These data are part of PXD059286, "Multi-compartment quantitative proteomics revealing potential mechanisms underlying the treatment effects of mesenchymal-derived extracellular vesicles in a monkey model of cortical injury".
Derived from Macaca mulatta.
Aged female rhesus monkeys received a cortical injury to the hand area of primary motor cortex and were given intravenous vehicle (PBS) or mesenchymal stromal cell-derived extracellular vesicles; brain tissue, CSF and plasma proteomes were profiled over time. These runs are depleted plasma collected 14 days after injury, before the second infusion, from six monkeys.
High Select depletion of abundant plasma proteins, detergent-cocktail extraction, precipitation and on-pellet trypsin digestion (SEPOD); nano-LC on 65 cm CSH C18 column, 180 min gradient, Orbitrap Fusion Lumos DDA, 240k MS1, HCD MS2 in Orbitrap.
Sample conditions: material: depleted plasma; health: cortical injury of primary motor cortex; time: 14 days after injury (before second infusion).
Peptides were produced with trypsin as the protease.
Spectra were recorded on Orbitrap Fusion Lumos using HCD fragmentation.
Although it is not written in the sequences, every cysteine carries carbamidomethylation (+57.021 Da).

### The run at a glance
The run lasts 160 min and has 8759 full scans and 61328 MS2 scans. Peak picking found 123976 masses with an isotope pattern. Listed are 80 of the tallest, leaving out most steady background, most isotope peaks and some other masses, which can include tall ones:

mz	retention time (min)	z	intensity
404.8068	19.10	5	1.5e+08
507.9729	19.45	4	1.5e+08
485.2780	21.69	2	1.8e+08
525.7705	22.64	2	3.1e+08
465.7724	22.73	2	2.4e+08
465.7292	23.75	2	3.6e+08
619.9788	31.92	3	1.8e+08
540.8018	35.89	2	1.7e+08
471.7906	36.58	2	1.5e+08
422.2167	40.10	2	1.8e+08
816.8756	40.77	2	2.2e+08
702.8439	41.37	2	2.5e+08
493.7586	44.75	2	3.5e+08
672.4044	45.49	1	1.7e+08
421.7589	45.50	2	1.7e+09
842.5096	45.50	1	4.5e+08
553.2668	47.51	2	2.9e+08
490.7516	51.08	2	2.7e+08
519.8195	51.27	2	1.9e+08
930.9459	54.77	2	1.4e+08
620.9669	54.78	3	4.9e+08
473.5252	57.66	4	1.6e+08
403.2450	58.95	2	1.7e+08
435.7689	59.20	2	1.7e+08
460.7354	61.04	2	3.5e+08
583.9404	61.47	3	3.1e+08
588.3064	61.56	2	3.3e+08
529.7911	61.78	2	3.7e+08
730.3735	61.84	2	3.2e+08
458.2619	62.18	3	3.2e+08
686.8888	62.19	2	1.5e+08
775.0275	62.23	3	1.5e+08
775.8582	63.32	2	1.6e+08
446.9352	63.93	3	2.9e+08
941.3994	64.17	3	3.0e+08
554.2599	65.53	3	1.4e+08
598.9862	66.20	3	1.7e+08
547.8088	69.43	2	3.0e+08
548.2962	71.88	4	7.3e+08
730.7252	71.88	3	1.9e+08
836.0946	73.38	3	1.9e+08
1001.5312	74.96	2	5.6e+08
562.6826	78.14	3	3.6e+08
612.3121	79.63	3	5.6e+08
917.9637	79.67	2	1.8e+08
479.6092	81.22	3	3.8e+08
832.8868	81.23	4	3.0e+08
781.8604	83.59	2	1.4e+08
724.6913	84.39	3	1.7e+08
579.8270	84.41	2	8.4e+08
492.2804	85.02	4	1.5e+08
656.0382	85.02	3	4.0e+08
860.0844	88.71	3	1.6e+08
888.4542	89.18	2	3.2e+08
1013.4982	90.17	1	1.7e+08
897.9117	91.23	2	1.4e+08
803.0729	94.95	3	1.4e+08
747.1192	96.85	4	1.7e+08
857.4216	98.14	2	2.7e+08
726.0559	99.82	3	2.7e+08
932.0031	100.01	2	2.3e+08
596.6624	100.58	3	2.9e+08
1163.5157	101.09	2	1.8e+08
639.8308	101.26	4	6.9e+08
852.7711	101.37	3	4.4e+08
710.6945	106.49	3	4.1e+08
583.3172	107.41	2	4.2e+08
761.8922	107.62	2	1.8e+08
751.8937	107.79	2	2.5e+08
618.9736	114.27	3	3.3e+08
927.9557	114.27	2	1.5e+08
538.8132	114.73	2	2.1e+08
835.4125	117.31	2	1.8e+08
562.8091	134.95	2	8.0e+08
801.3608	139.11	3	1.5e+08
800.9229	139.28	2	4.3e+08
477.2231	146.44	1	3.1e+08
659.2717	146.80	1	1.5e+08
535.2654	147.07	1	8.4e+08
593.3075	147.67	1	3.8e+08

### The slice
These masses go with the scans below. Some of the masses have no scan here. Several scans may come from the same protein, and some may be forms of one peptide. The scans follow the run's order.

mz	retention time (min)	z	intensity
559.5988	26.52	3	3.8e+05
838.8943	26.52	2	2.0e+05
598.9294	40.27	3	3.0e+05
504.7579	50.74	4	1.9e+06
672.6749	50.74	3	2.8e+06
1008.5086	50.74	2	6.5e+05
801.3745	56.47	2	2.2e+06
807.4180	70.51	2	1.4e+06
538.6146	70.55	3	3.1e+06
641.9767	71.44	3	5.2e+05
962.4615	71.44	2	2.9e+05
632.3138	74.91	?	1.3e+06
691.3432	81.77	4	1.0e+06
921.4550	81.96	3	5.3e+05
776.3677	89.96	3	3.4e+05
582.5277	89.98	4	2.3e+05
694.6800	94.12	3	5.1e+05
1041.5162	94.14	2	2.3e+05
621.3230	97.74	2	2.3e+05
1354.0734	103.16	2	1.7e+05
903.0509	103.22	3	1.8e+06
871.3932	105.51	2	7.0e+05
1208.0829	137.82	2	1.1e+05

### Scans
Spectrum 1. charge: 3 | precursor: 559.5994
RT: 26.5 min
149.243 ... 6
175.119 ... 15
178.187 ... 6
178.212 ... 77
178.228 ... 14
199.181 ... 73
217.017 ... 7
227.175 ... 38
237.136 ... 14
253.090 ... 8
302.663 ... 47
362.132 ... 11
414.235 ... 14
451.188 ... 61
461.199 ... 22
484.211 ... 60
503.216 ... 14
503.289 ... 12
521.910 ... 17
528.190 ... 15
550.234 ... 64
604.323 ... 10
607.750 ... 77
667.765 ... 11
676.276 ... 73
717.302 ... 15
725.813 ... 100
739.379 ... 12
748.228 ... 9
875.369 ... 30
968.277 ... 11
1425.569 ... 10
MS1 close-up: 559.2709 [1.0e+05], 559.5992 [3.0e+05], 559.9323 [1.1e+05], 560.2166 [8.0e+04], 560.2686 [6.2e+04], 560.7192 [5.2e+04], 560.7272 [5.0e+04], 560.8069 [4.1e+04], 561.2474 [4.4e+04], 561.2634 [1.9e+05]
Interpretation: LIVHN[Deamidated]GYCDGRSER (confidence 0.90)
Protein: Retinol-binding protein 4 (RBP4, F7GF01)
Annotated peaks:
- 175.119: y1
- 199.181: a2
- 227.175: b2
- 237.136: int. VH
- 302.663: y5^2+
- 451.188: y11^3+
- 484.211: y12^3+
- 550.234: y9^2+
- 604.323: y5
- 607.750: y10^2+
- 667.765: y11-NH3^2+
- 676.276: y11^2+
- 717.302: y12-NH3^2+
- 725.813: y12^2+

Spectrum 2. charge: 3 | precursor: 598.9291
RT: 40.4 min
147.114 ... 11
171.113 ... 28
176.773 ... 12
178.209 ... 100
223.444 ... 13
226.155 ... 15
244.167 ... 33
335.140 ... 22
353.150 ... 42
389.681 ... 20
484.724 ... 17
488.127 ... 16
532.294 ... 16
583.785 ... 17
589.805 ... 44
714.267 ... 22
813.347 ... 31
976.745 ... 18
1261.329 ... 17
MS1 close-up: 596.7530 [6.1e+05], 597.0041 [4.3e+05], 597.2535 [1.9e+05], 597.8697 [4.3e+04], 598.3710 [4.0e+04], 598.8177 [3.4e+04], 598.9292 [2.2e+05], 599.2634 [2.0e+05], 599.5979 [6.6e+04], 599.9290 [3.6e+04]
Interpretation: unidentified

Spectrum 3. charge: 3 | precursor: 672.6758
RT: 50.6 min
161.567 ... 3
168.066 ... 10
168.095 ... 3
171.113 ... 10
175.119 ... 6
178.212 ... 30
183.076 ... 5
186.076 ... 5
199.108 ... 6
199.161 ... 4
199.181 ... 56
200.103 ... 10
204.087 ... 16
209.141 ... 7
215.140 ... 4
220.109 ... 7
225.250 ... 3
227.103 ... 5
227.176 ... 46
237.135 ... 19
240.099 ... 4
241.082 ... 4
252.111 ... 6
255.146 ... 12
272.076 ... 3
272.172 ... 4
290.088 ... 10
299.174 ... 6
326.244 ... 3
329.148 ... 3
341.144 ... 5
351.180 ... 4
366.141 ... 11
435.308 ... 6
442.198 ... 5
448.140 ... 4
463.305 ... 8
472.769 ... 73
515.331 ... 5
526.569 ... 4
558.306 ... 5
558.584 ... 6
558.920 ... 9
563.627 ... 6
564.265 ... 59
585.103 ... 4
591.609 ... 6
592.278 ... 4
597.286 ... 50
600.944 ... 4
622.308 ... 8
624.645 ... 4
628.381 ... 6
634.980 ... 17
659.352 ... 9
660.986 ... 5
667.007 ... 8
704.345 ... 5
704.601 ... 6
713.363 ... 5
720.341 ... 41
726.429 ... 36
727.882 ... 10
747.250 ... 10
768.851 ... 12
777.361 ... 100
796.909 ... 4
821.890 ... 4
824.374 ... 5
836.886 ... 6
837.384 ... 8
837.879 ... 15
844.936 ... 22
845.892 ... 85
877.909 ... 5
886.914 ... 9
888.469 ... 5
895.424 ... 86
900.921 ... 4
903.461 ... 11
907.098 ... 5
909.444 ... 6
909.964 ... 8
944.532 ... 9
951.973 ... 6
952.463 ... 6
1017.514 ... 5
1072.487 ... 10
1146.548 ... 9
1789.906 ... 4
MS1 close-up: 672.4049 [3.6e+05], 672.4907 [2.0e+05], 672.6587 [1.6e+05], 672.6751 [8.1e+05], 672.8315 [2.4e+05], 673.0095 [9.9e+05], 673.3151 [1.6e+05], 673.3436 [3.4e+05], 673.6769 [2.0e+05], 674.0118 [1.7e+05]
Compared with scan 1, this peptide measures about 339.23 Da heavier. The peaks in common include scan 1's b2. Moved by the same mass, divided by the ion's charge: that scan's y10^2+ to 777.361 (y13^2+ here), y11^2+ to 845.892 (y14^2+ here), y11^3+ to 564.265 (y14^3+ here), y12^2+ to 895.424 (y15^2+ here), y12^3+ to 597.286 (y15^3+ here).
Interpretation: LIVHNGYCDGRSERNLL (confidence 0.90)
Protein: Retinol-binding protein 4 (RBP4, F7GF01)
Annotated peaks:
- 199.181: a2
- 209.141: int. VH-CO
- 227.176: b2
- 237.135: int. VH
- 252.111: int. HN
- 326.244: b3
- 351.180: int. VHN
- 435.308: a4
- 463.305: b4
- 472.769: y8^2+
- 515.331: y4
- 564.265: y14^3+
- 597.286: y15^3+
- 634.980: y16^3+
- 667.007: p-NH3^3+
- 720.341: y12^2+
- 768.851: y13-NH3^2+
- 777.361: y13^2+
- 836.886: y14-H2O^2+
- 837.384: y14-NH3^2+
- 837.879: y14-NH3^2+ 13C
- 845.892: y14^2+
- 877.909: b15-NH3^2+
- 886.914: y15-NH3^2+
- 895.424: y15^2+
- 944.532: y8
- 951.973: y16^2+
- 1072.487: b9

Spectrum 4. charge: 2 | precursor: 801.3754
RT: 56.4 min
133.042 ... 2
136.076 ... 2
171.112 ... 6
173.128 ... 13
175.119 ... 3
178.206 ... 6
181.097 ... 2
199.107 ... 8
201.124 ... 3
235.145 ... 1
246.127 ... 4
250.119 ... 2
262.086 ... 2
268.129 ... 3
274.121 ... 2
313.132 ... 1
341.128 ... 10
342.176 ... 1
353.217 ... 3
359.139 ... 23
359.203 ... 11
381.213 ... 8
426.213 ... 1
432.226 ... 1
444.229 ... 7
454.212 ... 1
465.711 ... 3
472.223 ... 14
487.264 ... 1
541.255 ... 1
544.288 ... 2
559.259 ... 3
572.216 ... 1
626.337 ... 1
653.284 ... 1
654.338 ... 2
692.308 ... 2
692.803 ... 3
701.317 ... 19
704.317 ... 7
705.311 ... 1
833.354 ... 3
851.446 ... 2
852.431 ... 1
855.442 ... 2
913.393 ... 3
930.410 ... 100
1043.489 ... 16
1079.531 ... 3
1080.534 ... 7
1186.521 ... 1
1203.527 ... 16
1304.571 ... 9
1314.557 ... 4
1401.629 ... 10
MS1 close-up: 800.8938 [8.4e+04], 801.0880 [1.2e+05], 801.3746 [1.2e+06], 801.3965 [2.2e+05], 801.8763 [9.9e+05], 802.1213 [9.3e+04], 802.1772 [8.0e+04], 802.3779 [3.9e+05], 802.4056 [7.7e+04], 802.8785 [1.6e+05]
Interpretation: SLPTCLPECGQPSR (confidence 0.99)
Protein: a variant or close relative of Mannan-binding lectin serine protease 1 (MASP1, A0A5F8A9D1)
Annotated peaks:
- 133.042: imm. C(cam)
- 171.112: int. PT-CO
- 173.128: a2
- 175.119: y1
- 181.097: int. PT-H2O
- 199.107: int. PT
- 201.124: b2
- 246.127: int. CL-CO
- 262.086: int. TC
- 274.121: int. CL
- 341.128: int. PTC-H2O
- 342.176: y3-NH3
- 359.139: int. PTC
- 359.203: y3
- 381.213: b4-H2O
- 465.711: y8^2+
- 472.223: int. LPTC
- 487.264: y4
- 544.288: y5
- 559.259: b5
- 572.216: int. PECGQ
- 654.338: b6-H2O
- 692.308: y12-H2O^2+
- 692.803: y12-NH3^2+
- 701.317: y12^2+
- 704.317: y6
- 833.354: y7
- 913.393: y8-NH3
- 930.410: y8
- 1043.489: y9
- 1203.527: y10
- 1304.571: y11
- 1401.629: y12

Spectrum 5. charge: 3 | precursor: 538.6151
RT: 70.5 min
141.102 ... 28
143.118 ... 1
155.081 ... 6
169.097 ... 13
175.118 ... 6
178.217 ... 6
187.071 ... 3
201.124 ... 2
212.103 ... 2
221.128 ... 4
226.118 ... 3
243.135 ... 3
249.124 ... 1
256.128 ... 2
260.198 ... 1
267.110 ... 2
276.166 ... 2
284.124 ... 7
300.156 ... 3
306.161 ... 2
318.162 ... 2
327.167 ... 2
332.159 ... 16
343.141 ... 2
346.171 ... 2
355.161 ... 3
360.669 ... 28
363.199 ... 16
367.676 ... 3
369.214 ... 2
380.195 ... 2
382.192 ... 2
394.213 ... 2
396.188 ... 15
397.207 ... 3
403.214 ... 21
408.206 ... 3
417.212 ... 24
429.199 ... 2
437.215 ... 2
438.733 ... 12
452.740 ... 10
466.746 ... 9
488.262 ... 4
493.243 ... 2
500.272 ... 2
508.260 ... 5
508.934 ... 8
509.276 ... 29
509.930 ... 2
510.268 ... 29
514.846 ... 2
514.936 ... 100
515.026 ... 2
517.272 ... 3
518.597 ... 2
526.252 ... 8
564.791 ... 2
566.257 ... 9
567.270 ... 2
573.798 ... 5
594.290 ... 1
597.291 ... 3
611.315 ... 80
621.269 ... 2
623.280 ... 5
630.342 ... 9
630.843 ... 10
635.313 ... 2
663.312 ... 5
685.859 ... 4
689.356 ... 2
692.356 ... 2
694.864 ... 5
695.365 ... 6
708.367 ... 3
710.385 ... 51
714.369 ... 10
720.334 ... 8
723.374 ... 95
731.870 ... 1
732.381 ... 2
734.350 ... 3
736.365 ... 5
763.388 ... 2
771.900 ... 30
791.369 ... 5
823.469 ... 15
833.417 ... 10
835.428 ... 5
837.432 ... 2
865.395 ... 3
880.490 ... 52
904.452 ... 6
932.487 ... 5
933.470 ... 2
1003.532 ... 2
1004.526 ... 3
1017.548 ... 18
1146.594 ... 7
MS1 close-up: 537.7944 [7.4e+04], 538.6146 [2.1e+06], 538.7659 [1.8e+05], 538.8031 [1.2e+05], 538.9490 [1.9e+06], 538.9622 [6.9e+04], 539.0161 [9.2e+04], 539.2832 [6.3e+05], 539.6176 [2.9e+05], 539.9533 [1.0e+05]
Interpretation: APGELEHGLVTFSTR (confidence 0.99)
Protein: Mannan-binding lectin serine protease 1 (MASP1, A0A5F8A9D1)
Annotated peaks:
- 141.102: a2
- 155.081: int. PG
- 169.097: b2
- 175.118: y1
- 187.071: int. GE
- 201.124: int. VT
- 221.128: int. TF-CO
- 226.118: b3
- 243.135: int. EL
- 249.124: int. TF
- 267.110: int. EH
- 276.166: y2
- 284.124: int. PGE
- 300.156: int. GEL
- 306.161: y5^2+
- 327.167: a4
- 346.171: y3-NH3
- 355.161: b4
- 363.199: y3
- 367.676: b7^2+
- 380.195: int. LEH
- 396.188: b8^2+
- 397.207: int. PGEL
- 429.199: int. GELE
- 437.215: int. LEHG
- 493.243: y4-NH3
- 500.272: y9-H2O^2+
- 509.276: y9^2+
- 510.268: y4
- 514.936: y14^3+
- 526.252: int. PGELE
- 564.791: y10-H2O^2+
- 573.798: y10^2+
- 594.290: y5-NH3
- 597.291: b6
- 611.315: y5
- 630.342: y11^2+
- 630.843: y11^2+ 13C
- 663.312: int. PGELEH
- 685.859: y12-H2O^2+
- 694.864: y12^2+
- 695.365: y12^2+ 13C
- 710.385: y6
- 714.369: y13-H2O^2+
- 723.374: y13^2+
- 734.350: b7
- 763.388: y14-NH3^2+
- 771.900: y14^2+
- 791.369: b8
- 823.469: y7
- 880.490: y8
- 904.452: b9
- 1017.548: y9
- 1146.594: y10

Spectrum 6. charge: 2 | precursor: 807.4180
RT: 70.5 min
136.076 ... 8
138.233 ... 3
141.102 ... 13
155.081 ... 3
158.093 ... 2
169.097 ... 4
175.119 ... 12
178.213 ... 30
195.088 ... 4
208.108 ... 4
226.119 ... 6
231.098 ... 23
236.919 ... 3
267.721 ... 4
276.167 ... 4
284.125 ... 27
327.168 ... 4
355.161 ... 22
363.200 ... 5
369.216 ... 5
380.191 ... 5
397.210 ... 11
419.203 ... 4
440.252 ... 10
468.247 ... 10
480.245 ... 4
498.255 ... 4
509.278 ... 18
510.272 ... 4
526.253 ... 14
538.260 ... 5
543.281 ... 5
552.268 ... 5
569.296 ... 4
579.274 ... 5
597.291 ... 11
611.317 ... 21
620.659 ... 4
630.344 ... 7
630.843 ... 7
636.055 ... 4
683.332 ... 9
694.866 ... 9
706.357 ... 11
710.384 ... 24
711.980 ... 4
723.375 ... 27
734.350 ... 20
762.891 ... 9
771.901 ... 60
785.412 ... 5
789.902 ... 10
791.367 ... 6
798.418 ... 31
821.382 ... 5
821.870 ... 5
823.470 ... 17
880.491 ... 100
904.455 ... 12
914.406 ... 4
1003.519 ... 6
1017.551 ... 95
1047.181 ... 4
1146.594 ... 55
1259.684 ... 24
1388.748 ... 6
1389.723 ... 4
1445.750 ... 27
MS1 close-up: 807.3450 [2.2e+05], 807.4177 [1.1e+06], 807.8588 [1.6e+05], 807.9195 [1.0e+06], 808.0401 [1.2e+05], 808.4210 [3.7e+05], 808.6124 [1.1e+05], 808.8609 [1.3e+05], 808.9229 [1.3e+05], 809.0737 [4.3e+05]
The same neutral mass as scan 5, in a different charge state and at about the same time. Shared peaks include scan 5's y8, y9, y9^2+, y10, y11^2+, y12^2+, y13^2+ and y14^2+.
Interpretation: APGELEHGLVTFSTR (confidence 0.99)
Protein: Mannan-binding lectin serine protease 1 (MASP1, A0A5F8A9D1)
Annotated peaks:
- 141.102: a2
- 155.081: int. PG
- 158.093: y1-NH3
- 169.097: b2
- 175.119: y1
- 195.088: int. HG
- 208.108: b3-H2O
- 226.119: b3
- 276.167: y2
- 284.125: int. PGE
- 327.168: a4
- 355.161: b4
- 363.200: y3
- 380.191: int. LEH
- 397.210: int. PGEL
- 440.252: a5
- 468.247: b5
- 509.278: y9^2+
- 510.272: y4
- 526.253: int. PGELE
- 569.296: a6
- 579.274: b6-H2O
- 597.291: b6
- 611.317: y5
- 630.344: y11^2+
- 630.843: y11^2+ 13C
- 694.866: y12^2+
- 706.357: a7
- 710.384: y6
- 723.375: y13^2+
- 734.350: b7
- 762.891: y14-H2O^2+
- 771.901: y14^2+
- 791.367: b8
- 798.418: p-H2O^2+
- 823.470: y7
- 880.491: y8
- 904.455: b9
- 1003.519: b10
- 1017.551: y9
- 1146.594: y10
- 1259.684: y11
- 1445.750: y13

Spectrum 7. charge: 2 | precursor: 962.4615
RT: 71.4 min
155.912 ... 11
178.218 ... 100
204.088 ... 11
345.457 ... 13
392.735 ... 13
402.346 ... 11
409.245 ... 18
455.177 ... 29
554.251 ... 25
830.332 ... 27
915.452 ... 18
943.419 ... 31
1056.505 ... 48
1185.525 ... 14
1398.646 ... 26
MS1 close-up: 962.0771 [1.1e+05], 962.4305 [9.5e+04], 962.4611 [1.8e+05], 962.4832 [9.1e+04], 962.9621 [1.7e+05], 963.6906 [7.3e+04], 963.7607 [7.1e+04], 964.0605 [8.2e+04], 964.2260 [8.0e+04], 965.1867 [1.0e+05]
Interpretation: YSFKDQVLISCDTGYK (confidence 0.90)
Protein: Mannan-binding lectin serine protease 1 (MASP1, A0A5F8A9D1)
Annotated peaks:
- 830.332: y7
- 943.419: y8
- 1056.505: y9
- 1398.646: y12

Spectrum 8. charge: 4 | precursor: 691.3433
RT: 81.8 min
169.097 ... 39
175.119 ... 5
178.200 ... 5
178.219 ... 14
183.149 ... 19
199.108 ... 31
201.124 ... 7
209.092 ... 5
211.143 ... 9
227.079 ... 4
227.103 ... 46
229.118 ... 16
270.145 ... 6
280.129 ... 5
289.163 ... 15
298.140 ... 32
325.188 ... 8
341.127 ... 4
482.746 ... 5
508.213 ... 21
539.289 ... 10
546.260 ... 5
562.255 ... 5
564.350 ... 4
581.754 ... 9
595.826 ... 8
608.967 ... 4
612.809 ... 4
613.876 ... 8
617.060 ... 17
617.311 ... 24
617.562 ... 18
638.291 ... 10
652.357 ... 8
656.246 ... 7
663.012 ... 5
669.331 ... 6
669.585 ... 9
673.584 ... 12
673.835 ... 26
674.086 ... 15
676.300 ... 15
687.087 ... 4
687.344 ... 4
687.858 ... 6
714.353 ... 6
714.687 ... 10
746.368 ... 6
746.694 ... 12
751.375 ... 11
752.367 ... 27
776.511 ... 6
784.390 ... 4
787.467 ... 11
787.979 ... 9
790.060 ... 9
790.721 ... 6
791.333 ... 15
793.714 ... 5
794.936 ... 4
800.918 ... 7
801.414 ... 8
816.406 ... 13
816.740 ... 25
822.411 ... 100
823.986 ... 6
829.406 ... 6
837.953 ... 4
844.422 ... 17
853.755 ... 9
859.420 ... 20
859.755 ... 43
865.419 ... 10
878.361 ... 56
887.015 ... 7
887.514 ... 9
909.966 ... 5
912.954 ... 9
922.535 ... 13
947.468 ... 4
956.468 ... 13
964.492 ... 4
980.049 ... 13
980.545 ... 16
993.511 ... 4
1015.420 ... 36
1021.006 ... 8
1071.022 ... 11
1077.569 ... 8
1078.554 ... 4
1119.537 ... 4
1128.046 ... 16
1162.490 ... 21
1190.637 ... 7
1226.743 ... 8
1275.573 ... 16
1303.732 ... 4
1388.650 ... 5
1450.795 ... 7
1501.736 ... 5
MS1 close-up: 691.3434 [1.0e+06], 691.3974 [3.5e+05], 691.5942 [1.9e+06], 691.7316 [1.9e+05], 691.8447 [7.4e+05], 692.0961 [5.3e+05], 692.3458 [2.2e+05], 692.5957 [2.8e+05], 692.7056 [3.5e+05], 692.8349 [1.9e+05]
Interpretation: APEPINTQSHSVLILFHSDNSGENR (confidence 0.99)
Protein: Mannan-binding lectin serine protease 1 (MASP1, A0A5F8A9D1)
Annotated peaks:
- 169.097: b2
- 175.119: y1
- 183.149: int. PI-CO
- 199.108: int. PE-CO
- 209.092: int. PE-H2O
- 211.143: int. PI
- 227.103: int. PE
- 270.145: a3
- 280.129: b3-H2O
- 289.163: y2
- 298.140: b3
- 325.188: int. PIN
- 508.213: y9^2+
- 562.255: y5
- 581.754: y10^2+
- 608.967: y16^3+
- 617.060: y22^4+
- 617.311: y22^4+ 13C
- 617.562: y22^4+ 13C2
- 638.291: y11^2+
- 673.584: y24^4+
- 673.835: y24^4+ 13C
- 674.086: y24^4+ 13C2
- 676.300: y6
- 687.087: p-NH3^4+
- 687.344: p-NH3^4+ 13C
- 687.858: b13^2+
- 714.353: y19^3+
- 714.687: y19^3+ 13C
- 751.375: y13^2+
- 752.367: y20^3+
- 790.060: y21^3+
- 791.333: y7
- 822.411: y22^3+
- 844.422: y15^2+
- 865.419: y23^3+
- 878.361: y8
- 912.954: y16^2+
- 947.468: y17-H2O^2+
- 956.468: y17^2+
- 1015.420: y9
- 1071.022: y19^2+
- 1119.537: y20-NH3^2+
- 1128.046: y20^2+
- 1162.490: y10
- 1275.573: y11
- 1388.650: y12
- 1501.736: y13

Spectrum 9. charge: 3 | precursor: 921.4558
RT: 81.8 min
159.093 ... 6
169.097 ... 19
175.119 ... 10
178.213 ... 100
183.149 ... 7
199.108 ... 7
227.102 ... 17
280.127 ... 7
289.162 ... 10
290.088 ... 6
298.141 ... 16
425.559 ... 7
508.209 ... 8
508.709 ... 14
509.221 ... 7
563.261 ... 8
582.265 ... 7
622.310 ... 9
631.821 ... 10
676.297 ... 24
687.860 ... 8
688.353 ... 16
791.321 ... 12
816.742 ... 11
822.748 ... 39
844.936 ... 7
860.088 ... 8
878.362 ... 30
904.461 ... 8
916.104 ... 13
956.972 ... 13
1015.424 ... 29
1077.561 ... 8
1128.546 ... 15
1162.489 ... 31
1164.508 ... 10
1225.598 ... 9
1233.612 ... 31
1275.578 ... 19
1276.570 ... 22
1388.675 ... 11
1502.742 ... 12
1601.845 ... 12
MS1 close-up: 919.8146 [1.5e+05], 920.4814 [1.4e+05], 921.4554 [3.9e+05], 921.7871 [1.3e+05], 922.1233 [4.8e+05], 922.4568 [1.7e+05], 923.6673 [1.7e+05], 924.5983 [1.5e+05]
The same neutral mass as scan 8, in a different charge state and at about the same time. Shared peaks include scan 8's y6, y7, y8, y9, y9^2+, y10, y11 and y12.
Interpretation: APEPINTQSHSVLILFHSDNSGENR (confidence 0.99)
Protein: Mannan-binding lectin serine protease 1 (MASP1, A0A5F8A9D1)
Annotated peaks:
- 169.097: b2
- 175.119: y1
- 280.127: b3-H2O
- 289.162: y2
- 298.141: b3
- 508.209: y9^2+
- 622.310: b6
- 676.297: y6
- 687.860: b13^2+
- 791.321: y7
- 878.362: y8
- 1015.424: y9
- 1162.489: y10
- 1275.578: y11
- 1388.675: y12

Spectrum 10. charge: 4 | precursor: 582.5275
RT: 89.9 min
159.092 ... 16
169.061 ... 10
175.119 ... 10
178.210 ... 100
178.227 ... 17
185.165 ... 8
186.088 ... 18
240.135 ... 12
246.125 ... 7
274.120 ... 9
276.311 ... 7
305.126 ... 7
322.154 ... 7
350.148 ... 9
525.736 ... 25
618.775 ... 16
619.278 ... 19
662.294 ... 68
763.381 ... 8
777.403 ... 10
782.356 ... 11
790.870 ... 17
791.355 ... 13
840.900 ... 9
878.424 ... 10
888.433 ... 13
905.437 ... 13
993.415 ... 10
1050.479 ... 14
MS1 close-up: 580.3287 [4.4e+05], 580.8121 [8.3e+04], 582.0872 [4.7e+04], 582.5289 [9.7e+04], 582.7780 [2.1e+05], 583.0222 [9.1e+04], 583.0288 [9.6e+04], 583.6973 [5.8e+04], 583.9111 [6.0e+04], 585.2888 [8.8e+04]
Interpretation: GQWYLVGTVSWGDDCGKKDR (confidence 0.90)
Protein: Mannan-binding lectin serine protease 1 (MASP1, A0A5F8A9D1)
Annotated peaks:
- 159.092: imm. W
- 169.061: b2-NH3
- 175.119: y1
- 186.088: b2
- 246.125: int. SW-CO
- 274.120: int. SW
- 322.154: int. WY-CO
- 350.148: int. WY
- 525.736: y9^2+
- 618.775: y10^2+
- 619.278: y10^2+ 13C
- 662.294: y11^2+
- 763.381: y6
- 782.356: y14-NH3^2+
- 790.870: y14^2+
- 878.424: y7
- 888.433: b8-NH3
- 905.437: b8
- 1050.479: y9

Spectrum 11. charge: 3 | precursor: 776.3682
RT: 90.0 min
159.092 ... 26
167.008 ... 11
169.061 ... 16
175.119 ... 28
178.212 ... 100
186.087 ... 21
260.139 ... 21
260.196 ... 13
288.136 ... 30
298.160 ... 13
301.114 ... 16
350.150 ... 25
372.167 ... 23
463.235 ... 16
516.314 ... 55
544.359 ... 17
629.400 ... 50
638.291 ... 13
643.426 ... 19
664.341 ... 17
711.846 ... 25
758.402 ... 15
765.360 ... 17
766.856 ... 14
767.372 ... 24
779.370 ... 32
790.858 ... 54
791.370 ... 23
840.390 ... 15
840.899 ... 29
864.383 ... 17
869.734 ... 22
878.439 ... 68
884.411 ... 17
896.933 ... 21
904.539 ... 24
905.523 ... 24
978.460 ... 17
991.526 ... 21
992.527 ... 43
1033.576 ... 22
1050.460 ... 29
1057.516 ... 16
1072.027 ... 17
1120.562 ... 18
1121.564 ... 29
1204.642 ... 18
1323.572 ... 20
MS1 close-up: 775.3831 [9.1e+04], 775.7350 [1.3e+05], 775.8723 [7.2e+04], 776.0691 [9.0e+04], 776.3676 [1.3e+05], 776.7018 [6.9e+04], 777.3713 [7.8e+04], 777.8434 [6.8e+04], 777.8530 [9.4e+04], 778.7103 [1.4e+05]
The same neutral mass as scan 10, in a different charge state and at about the same time. Shared peaks include scan 10's b2, y1, y9 and y14^2+.
Interpretation: GQWYLVGTVSWGDDCGKKDR (confidence 0.90)
Protein: Mannan-binding lectin serine protease 1 (MASP1, A0A5F8A9D1)
Annotated peaks:
- 159.092: imm. W
- 169.061: b2-NH3
- 175.119: y1
- 186.087: b2
- 372.167: b3
- 463.235: int. WYL
- 790.858: y14^2+
- 840.390: y15^2+
- 896.933: y16^2+
- 978.460: y17^2+
- 1050.460: y9
- 1323.572: y11

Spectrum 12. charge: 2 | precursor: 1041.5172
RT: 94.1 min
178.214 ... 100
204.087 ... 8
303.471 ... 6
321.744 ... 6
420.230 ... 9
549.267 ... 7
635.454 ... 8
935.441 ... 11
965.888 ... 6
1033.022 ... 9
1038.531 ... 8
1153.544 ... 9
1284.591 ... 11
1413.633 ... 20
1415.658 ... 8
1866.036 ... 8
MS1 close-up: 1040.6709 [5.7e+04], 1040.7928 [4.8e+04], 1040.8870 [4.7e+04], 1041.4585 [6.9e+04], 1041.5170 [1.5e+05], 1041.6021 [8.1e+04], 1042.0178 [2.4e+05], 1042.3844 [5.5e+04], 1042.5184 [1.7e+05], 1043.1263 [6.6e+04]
Interpretation: VLKDNVEMDTFQIECLK (confidence 0.90)
Protein: Mannan-binding lectin serine protease 1 (MASP1, A0A5F8A9D1)
Annotated peaks:
- 420.230: y3
- 549.267: y4
- 935.441: y15^2+
- 1033.022: p-NH3^2+
- 1038.531: y8
- 1153.544: y9
- 1284.591: y10
- 1413.633: y11

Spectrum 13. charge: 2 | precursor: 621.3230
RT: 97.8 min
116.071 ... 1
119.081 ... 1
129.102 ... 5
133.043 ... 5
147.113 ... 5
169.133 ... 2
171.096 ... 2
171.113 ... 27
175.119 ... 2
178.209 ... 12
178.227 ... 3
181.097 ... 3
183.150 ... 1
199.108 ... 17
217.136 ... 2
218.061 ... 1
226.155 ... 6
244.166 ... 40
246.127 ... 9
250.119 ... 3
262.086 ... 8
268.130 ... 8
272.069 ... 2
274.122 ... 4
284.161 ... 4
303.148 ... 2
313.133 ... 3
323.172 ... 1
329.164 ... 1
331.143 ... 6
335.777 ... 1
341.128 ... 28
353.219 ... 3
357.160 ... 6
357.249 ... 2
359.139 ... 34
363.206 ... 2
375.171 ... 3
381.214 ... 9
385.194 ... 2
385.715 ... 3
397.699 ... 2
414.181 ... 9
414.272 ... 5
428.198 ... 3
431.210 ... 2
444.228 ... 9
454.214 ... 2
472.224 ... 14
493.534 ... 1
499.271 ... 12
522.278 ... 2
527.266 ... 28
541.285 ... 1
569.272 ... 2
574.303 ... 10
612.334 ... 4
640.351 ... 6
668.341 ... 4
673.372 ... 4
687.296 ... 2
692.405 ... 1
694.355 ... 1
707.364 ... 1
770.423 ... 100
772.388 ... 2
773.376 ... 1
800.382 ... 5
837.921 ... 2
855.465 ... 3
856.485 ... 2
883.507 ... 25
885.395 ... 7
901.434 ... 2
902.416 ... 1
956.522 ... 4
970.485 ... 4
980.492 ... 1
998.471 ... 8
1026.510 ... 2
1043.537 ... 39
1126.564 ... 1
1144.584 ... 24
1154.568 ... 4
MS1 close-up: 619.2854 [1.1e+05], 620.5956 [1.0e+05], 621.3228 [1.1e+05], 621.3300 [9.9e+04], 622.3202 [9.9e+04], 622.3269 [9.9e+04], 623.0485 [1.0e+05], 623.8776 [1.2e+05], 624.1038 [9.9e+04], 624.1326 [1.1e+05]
Interpretation: PTCLPVCGLPK (confidence 0.99)
Protein: Mannan-binding lectin serine protease 1 (MASP1, A0A5F8A9D1)
Annotated peaks:
- 129.102: y1-H2O
- 133.043: imm. C(cam)
- 147.113: y1
- 171.113: a2
- 181.097: b2-H2O
- 199.108: b2
- 218.061: int. CG
- 226.155: y2-H2O
- 244.166: y2
- 246.127: int. CL-CO
- 262.086: int. TC
- 274.122: int. CL
- 331.143: a3
- 341.128: b3-H2O
- 357.160: int. PVC
- 357.249: y3
- 359.139: b3
- 375.171: int. TCL
- 385.715: y7^2+
- 414.181: int. PVCG
- 414.272: y4
- 428.198: int. CGLP
- 444.228: a4
- 454.214: b4-H2O
- 472.224: b4
- 522.278: y9^2+
- 527.266: int. PVCGL
- 569.272: b5
- 574.303: y5
- 640.351: a6
- 668.341: b6
- 673.372: y6
- 770.423: y7
- 883.507: y8
- 885.395: b8
- 970.485: a9
- 998.471: b9
- 1026.510: y9-NH3
- 1043.537: y9
- 1126.564: y10-H2O
- 1144.584: y10

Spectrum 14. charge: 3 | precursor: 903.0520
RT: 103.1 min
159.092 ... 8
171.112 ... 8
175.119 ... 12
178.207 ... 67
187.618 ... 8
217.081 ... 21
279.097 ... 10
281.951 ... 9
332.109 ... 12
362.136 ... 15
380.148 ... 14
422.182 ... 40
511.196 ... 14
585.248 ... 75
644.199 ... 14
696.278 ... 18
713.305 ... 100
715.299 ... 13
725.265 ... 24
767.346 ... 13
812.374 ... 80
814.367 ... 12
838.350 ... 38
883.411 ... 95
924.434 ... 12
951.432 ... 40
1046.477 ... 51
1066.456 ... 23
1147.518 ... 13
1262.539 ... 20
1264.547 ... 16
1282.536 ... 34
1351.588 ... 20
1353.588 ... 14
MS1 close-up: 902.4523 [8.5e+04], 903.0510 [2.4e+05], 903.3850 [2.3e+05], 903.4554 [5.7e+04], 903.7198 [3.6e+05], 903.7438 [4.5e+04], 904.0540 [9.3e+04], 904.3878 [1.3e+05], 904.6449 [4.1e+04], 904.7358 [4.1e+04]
Interpretation: GNDDHWIIDTDYDTYAVQYSCR (confidence 0.99)
Protein: Retinol-binding protein 4 (RBP4, F7GF01)
Annotated peaks:
- 159.092: imm. W
- 171.112: int. AV
- 175.119: y1
- 217.081: int. DT
- 279.097: int. DY
- 332.109: int. DTD
- 362.136: int. TDY-H2O
- 380.148: int. TDY
- 422.182: y3
- 585.248: y4
- 696.278: y5-NH3
- 713.305: y5
- 725.265: b6
- 812.374: y6
- 838.350: b7
- 883.411: y7
- 951.432: b8
- 1046.477: y8
- 1066.456: b9
- 1147.518: y9
- 1262.539: y10
- 1282.536: b11

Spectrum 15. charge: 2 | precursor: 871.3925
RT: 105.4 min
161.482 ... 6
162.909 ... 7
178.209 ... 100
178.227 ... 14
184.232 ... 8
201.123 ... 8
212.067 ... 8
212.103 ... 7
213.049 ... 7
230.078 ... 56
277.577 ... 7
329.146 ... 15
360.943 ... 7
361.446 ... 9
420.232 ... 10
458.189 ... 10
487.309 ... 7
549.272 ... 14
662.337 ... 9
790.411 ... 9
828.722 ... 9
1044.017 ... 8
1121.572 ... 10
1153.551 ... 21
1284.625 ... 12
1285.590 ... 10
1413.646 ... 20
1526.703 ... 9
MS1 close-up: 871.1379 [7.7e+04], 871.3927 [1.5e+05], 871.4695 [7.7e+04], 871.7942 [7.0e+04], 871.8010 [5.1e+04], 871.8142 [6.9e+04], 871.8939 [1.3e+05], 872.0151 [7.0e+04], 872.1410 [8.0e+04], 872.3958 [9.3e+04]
Relative to scan 12, the neutral mass is about 340.25 Da lighter. Recurring here: that scan's y3, y4, y9 and y11.
Interpretation: DNVEMDTFQIECLK (confidence 0.99)
Protein: Mannan-binding lectin serine protease 1 (MASP1, A0A5F8A9D1)
Annotated peaks:
- 212.067: b2-H2O
- 213.049: b2-NH3
- 230.078: b2
- 329.146: b3
- 420.232: y3
- 458.189: b4
- 549.272: y4
- 790.411: y6
- 1153.551: y9
- 1413.646: y11

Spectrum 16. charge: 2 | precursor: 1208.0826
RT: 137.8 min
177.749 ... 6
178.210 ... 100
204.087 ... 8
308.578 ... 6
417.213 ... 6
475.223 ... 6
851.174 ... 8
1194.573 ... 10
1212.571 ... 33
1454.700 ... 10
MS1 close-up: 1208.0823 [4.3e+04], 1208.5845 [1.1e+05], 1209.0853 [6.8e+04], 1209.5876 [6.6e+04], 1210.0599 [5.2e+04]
Interpretation: FPETLMEIEIPIVDHDTCQK (confidence 0.60)
Protein: Mannan-binding lectin serine protease 1 (MASP1, A0A5F8A9D1), if the peptide is right
Annotated peaks:
- 475.223: b4
- 1194.573: y10-H2O
- 1212.571: y10
- 1454.700: y12

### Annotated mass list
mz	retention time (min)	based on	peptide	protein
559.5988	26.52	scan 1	LIVHN[Deamidated]GYCDGRSER	RBP4
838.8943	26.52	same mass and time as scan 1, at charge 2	LIVHN[Deamidated]GYCDGRSER	RBP4
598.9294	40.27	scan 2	unassigned	-
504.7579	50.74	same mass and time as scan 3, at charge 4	LIVHNGYCDGRSERNLL	RBP4
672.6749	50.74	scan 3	LIVHNGYCDGRSERNLL	RBP4
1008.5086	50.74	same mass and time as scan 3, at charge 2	LIVHNGYCDGRSERNLL	RBP4
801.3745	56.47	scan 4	SLPTCLPECGQPSR	a variant or close relative of MASP1
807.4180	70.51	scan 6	APGELEHGLVTFSTR	MASP1
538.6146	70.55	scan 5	APGELEHGLVTFSTR	MASP1
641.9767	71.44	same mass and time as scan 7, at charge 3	YSFKDQVLISCDTGYK	MASP1
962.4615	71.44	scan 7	YSFKDQVLISCDTGYK	MASP1
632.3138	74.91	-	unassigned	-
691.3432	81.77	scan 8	APEPINTQSHSVLILFHSDNSGENR	MASP1
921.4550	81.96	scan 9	APEPINTQSHSVLILFHSDNSGENR	MASP1
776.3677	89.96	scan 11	GQWYLVGTVSWGDDCGKKDR	MASP1
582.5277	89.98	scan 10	GQWYLVGTVSWGDDCGKKDR	MASP1
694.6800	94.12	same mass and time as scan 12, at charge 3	VLKDNVEMDTFQIECLK	MASP1
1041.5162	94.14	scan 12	VLKDNVEMDTFQIECLK	MASP1
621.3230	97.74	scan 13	PTCLPVCGLPK	MASP1
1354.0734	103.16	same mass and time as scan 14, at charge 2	GNDDHWIIDTDYDTYAVQYSCR	RBP4
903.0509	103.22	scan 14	GNDDHWIIDTDYDTYAVQYSCR	RBP4
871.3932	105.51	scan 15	DNVEMDTFQIECLK	MASP1
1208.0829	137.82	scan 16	FPETLMEIEIPIVDHDTCQK (uncertain)	MASP1, if the peptide is right

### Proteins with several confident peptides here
- Scans 1, 3 and 14: 3 peptides of Retinol-binding protein 4 (RBP4, F7GF01). These scans cover residues 182-203 and 249-265 of its 265 residues.
- Scans 4, 5, 6, 7, 8, 9, 10, 11, 12, 13 and 15: 8 peptides of Mannan-binding lectin serine protease 1 (MASP1, A0A5F8A9D1) or of its close relatives. Scan 16 may belong here too.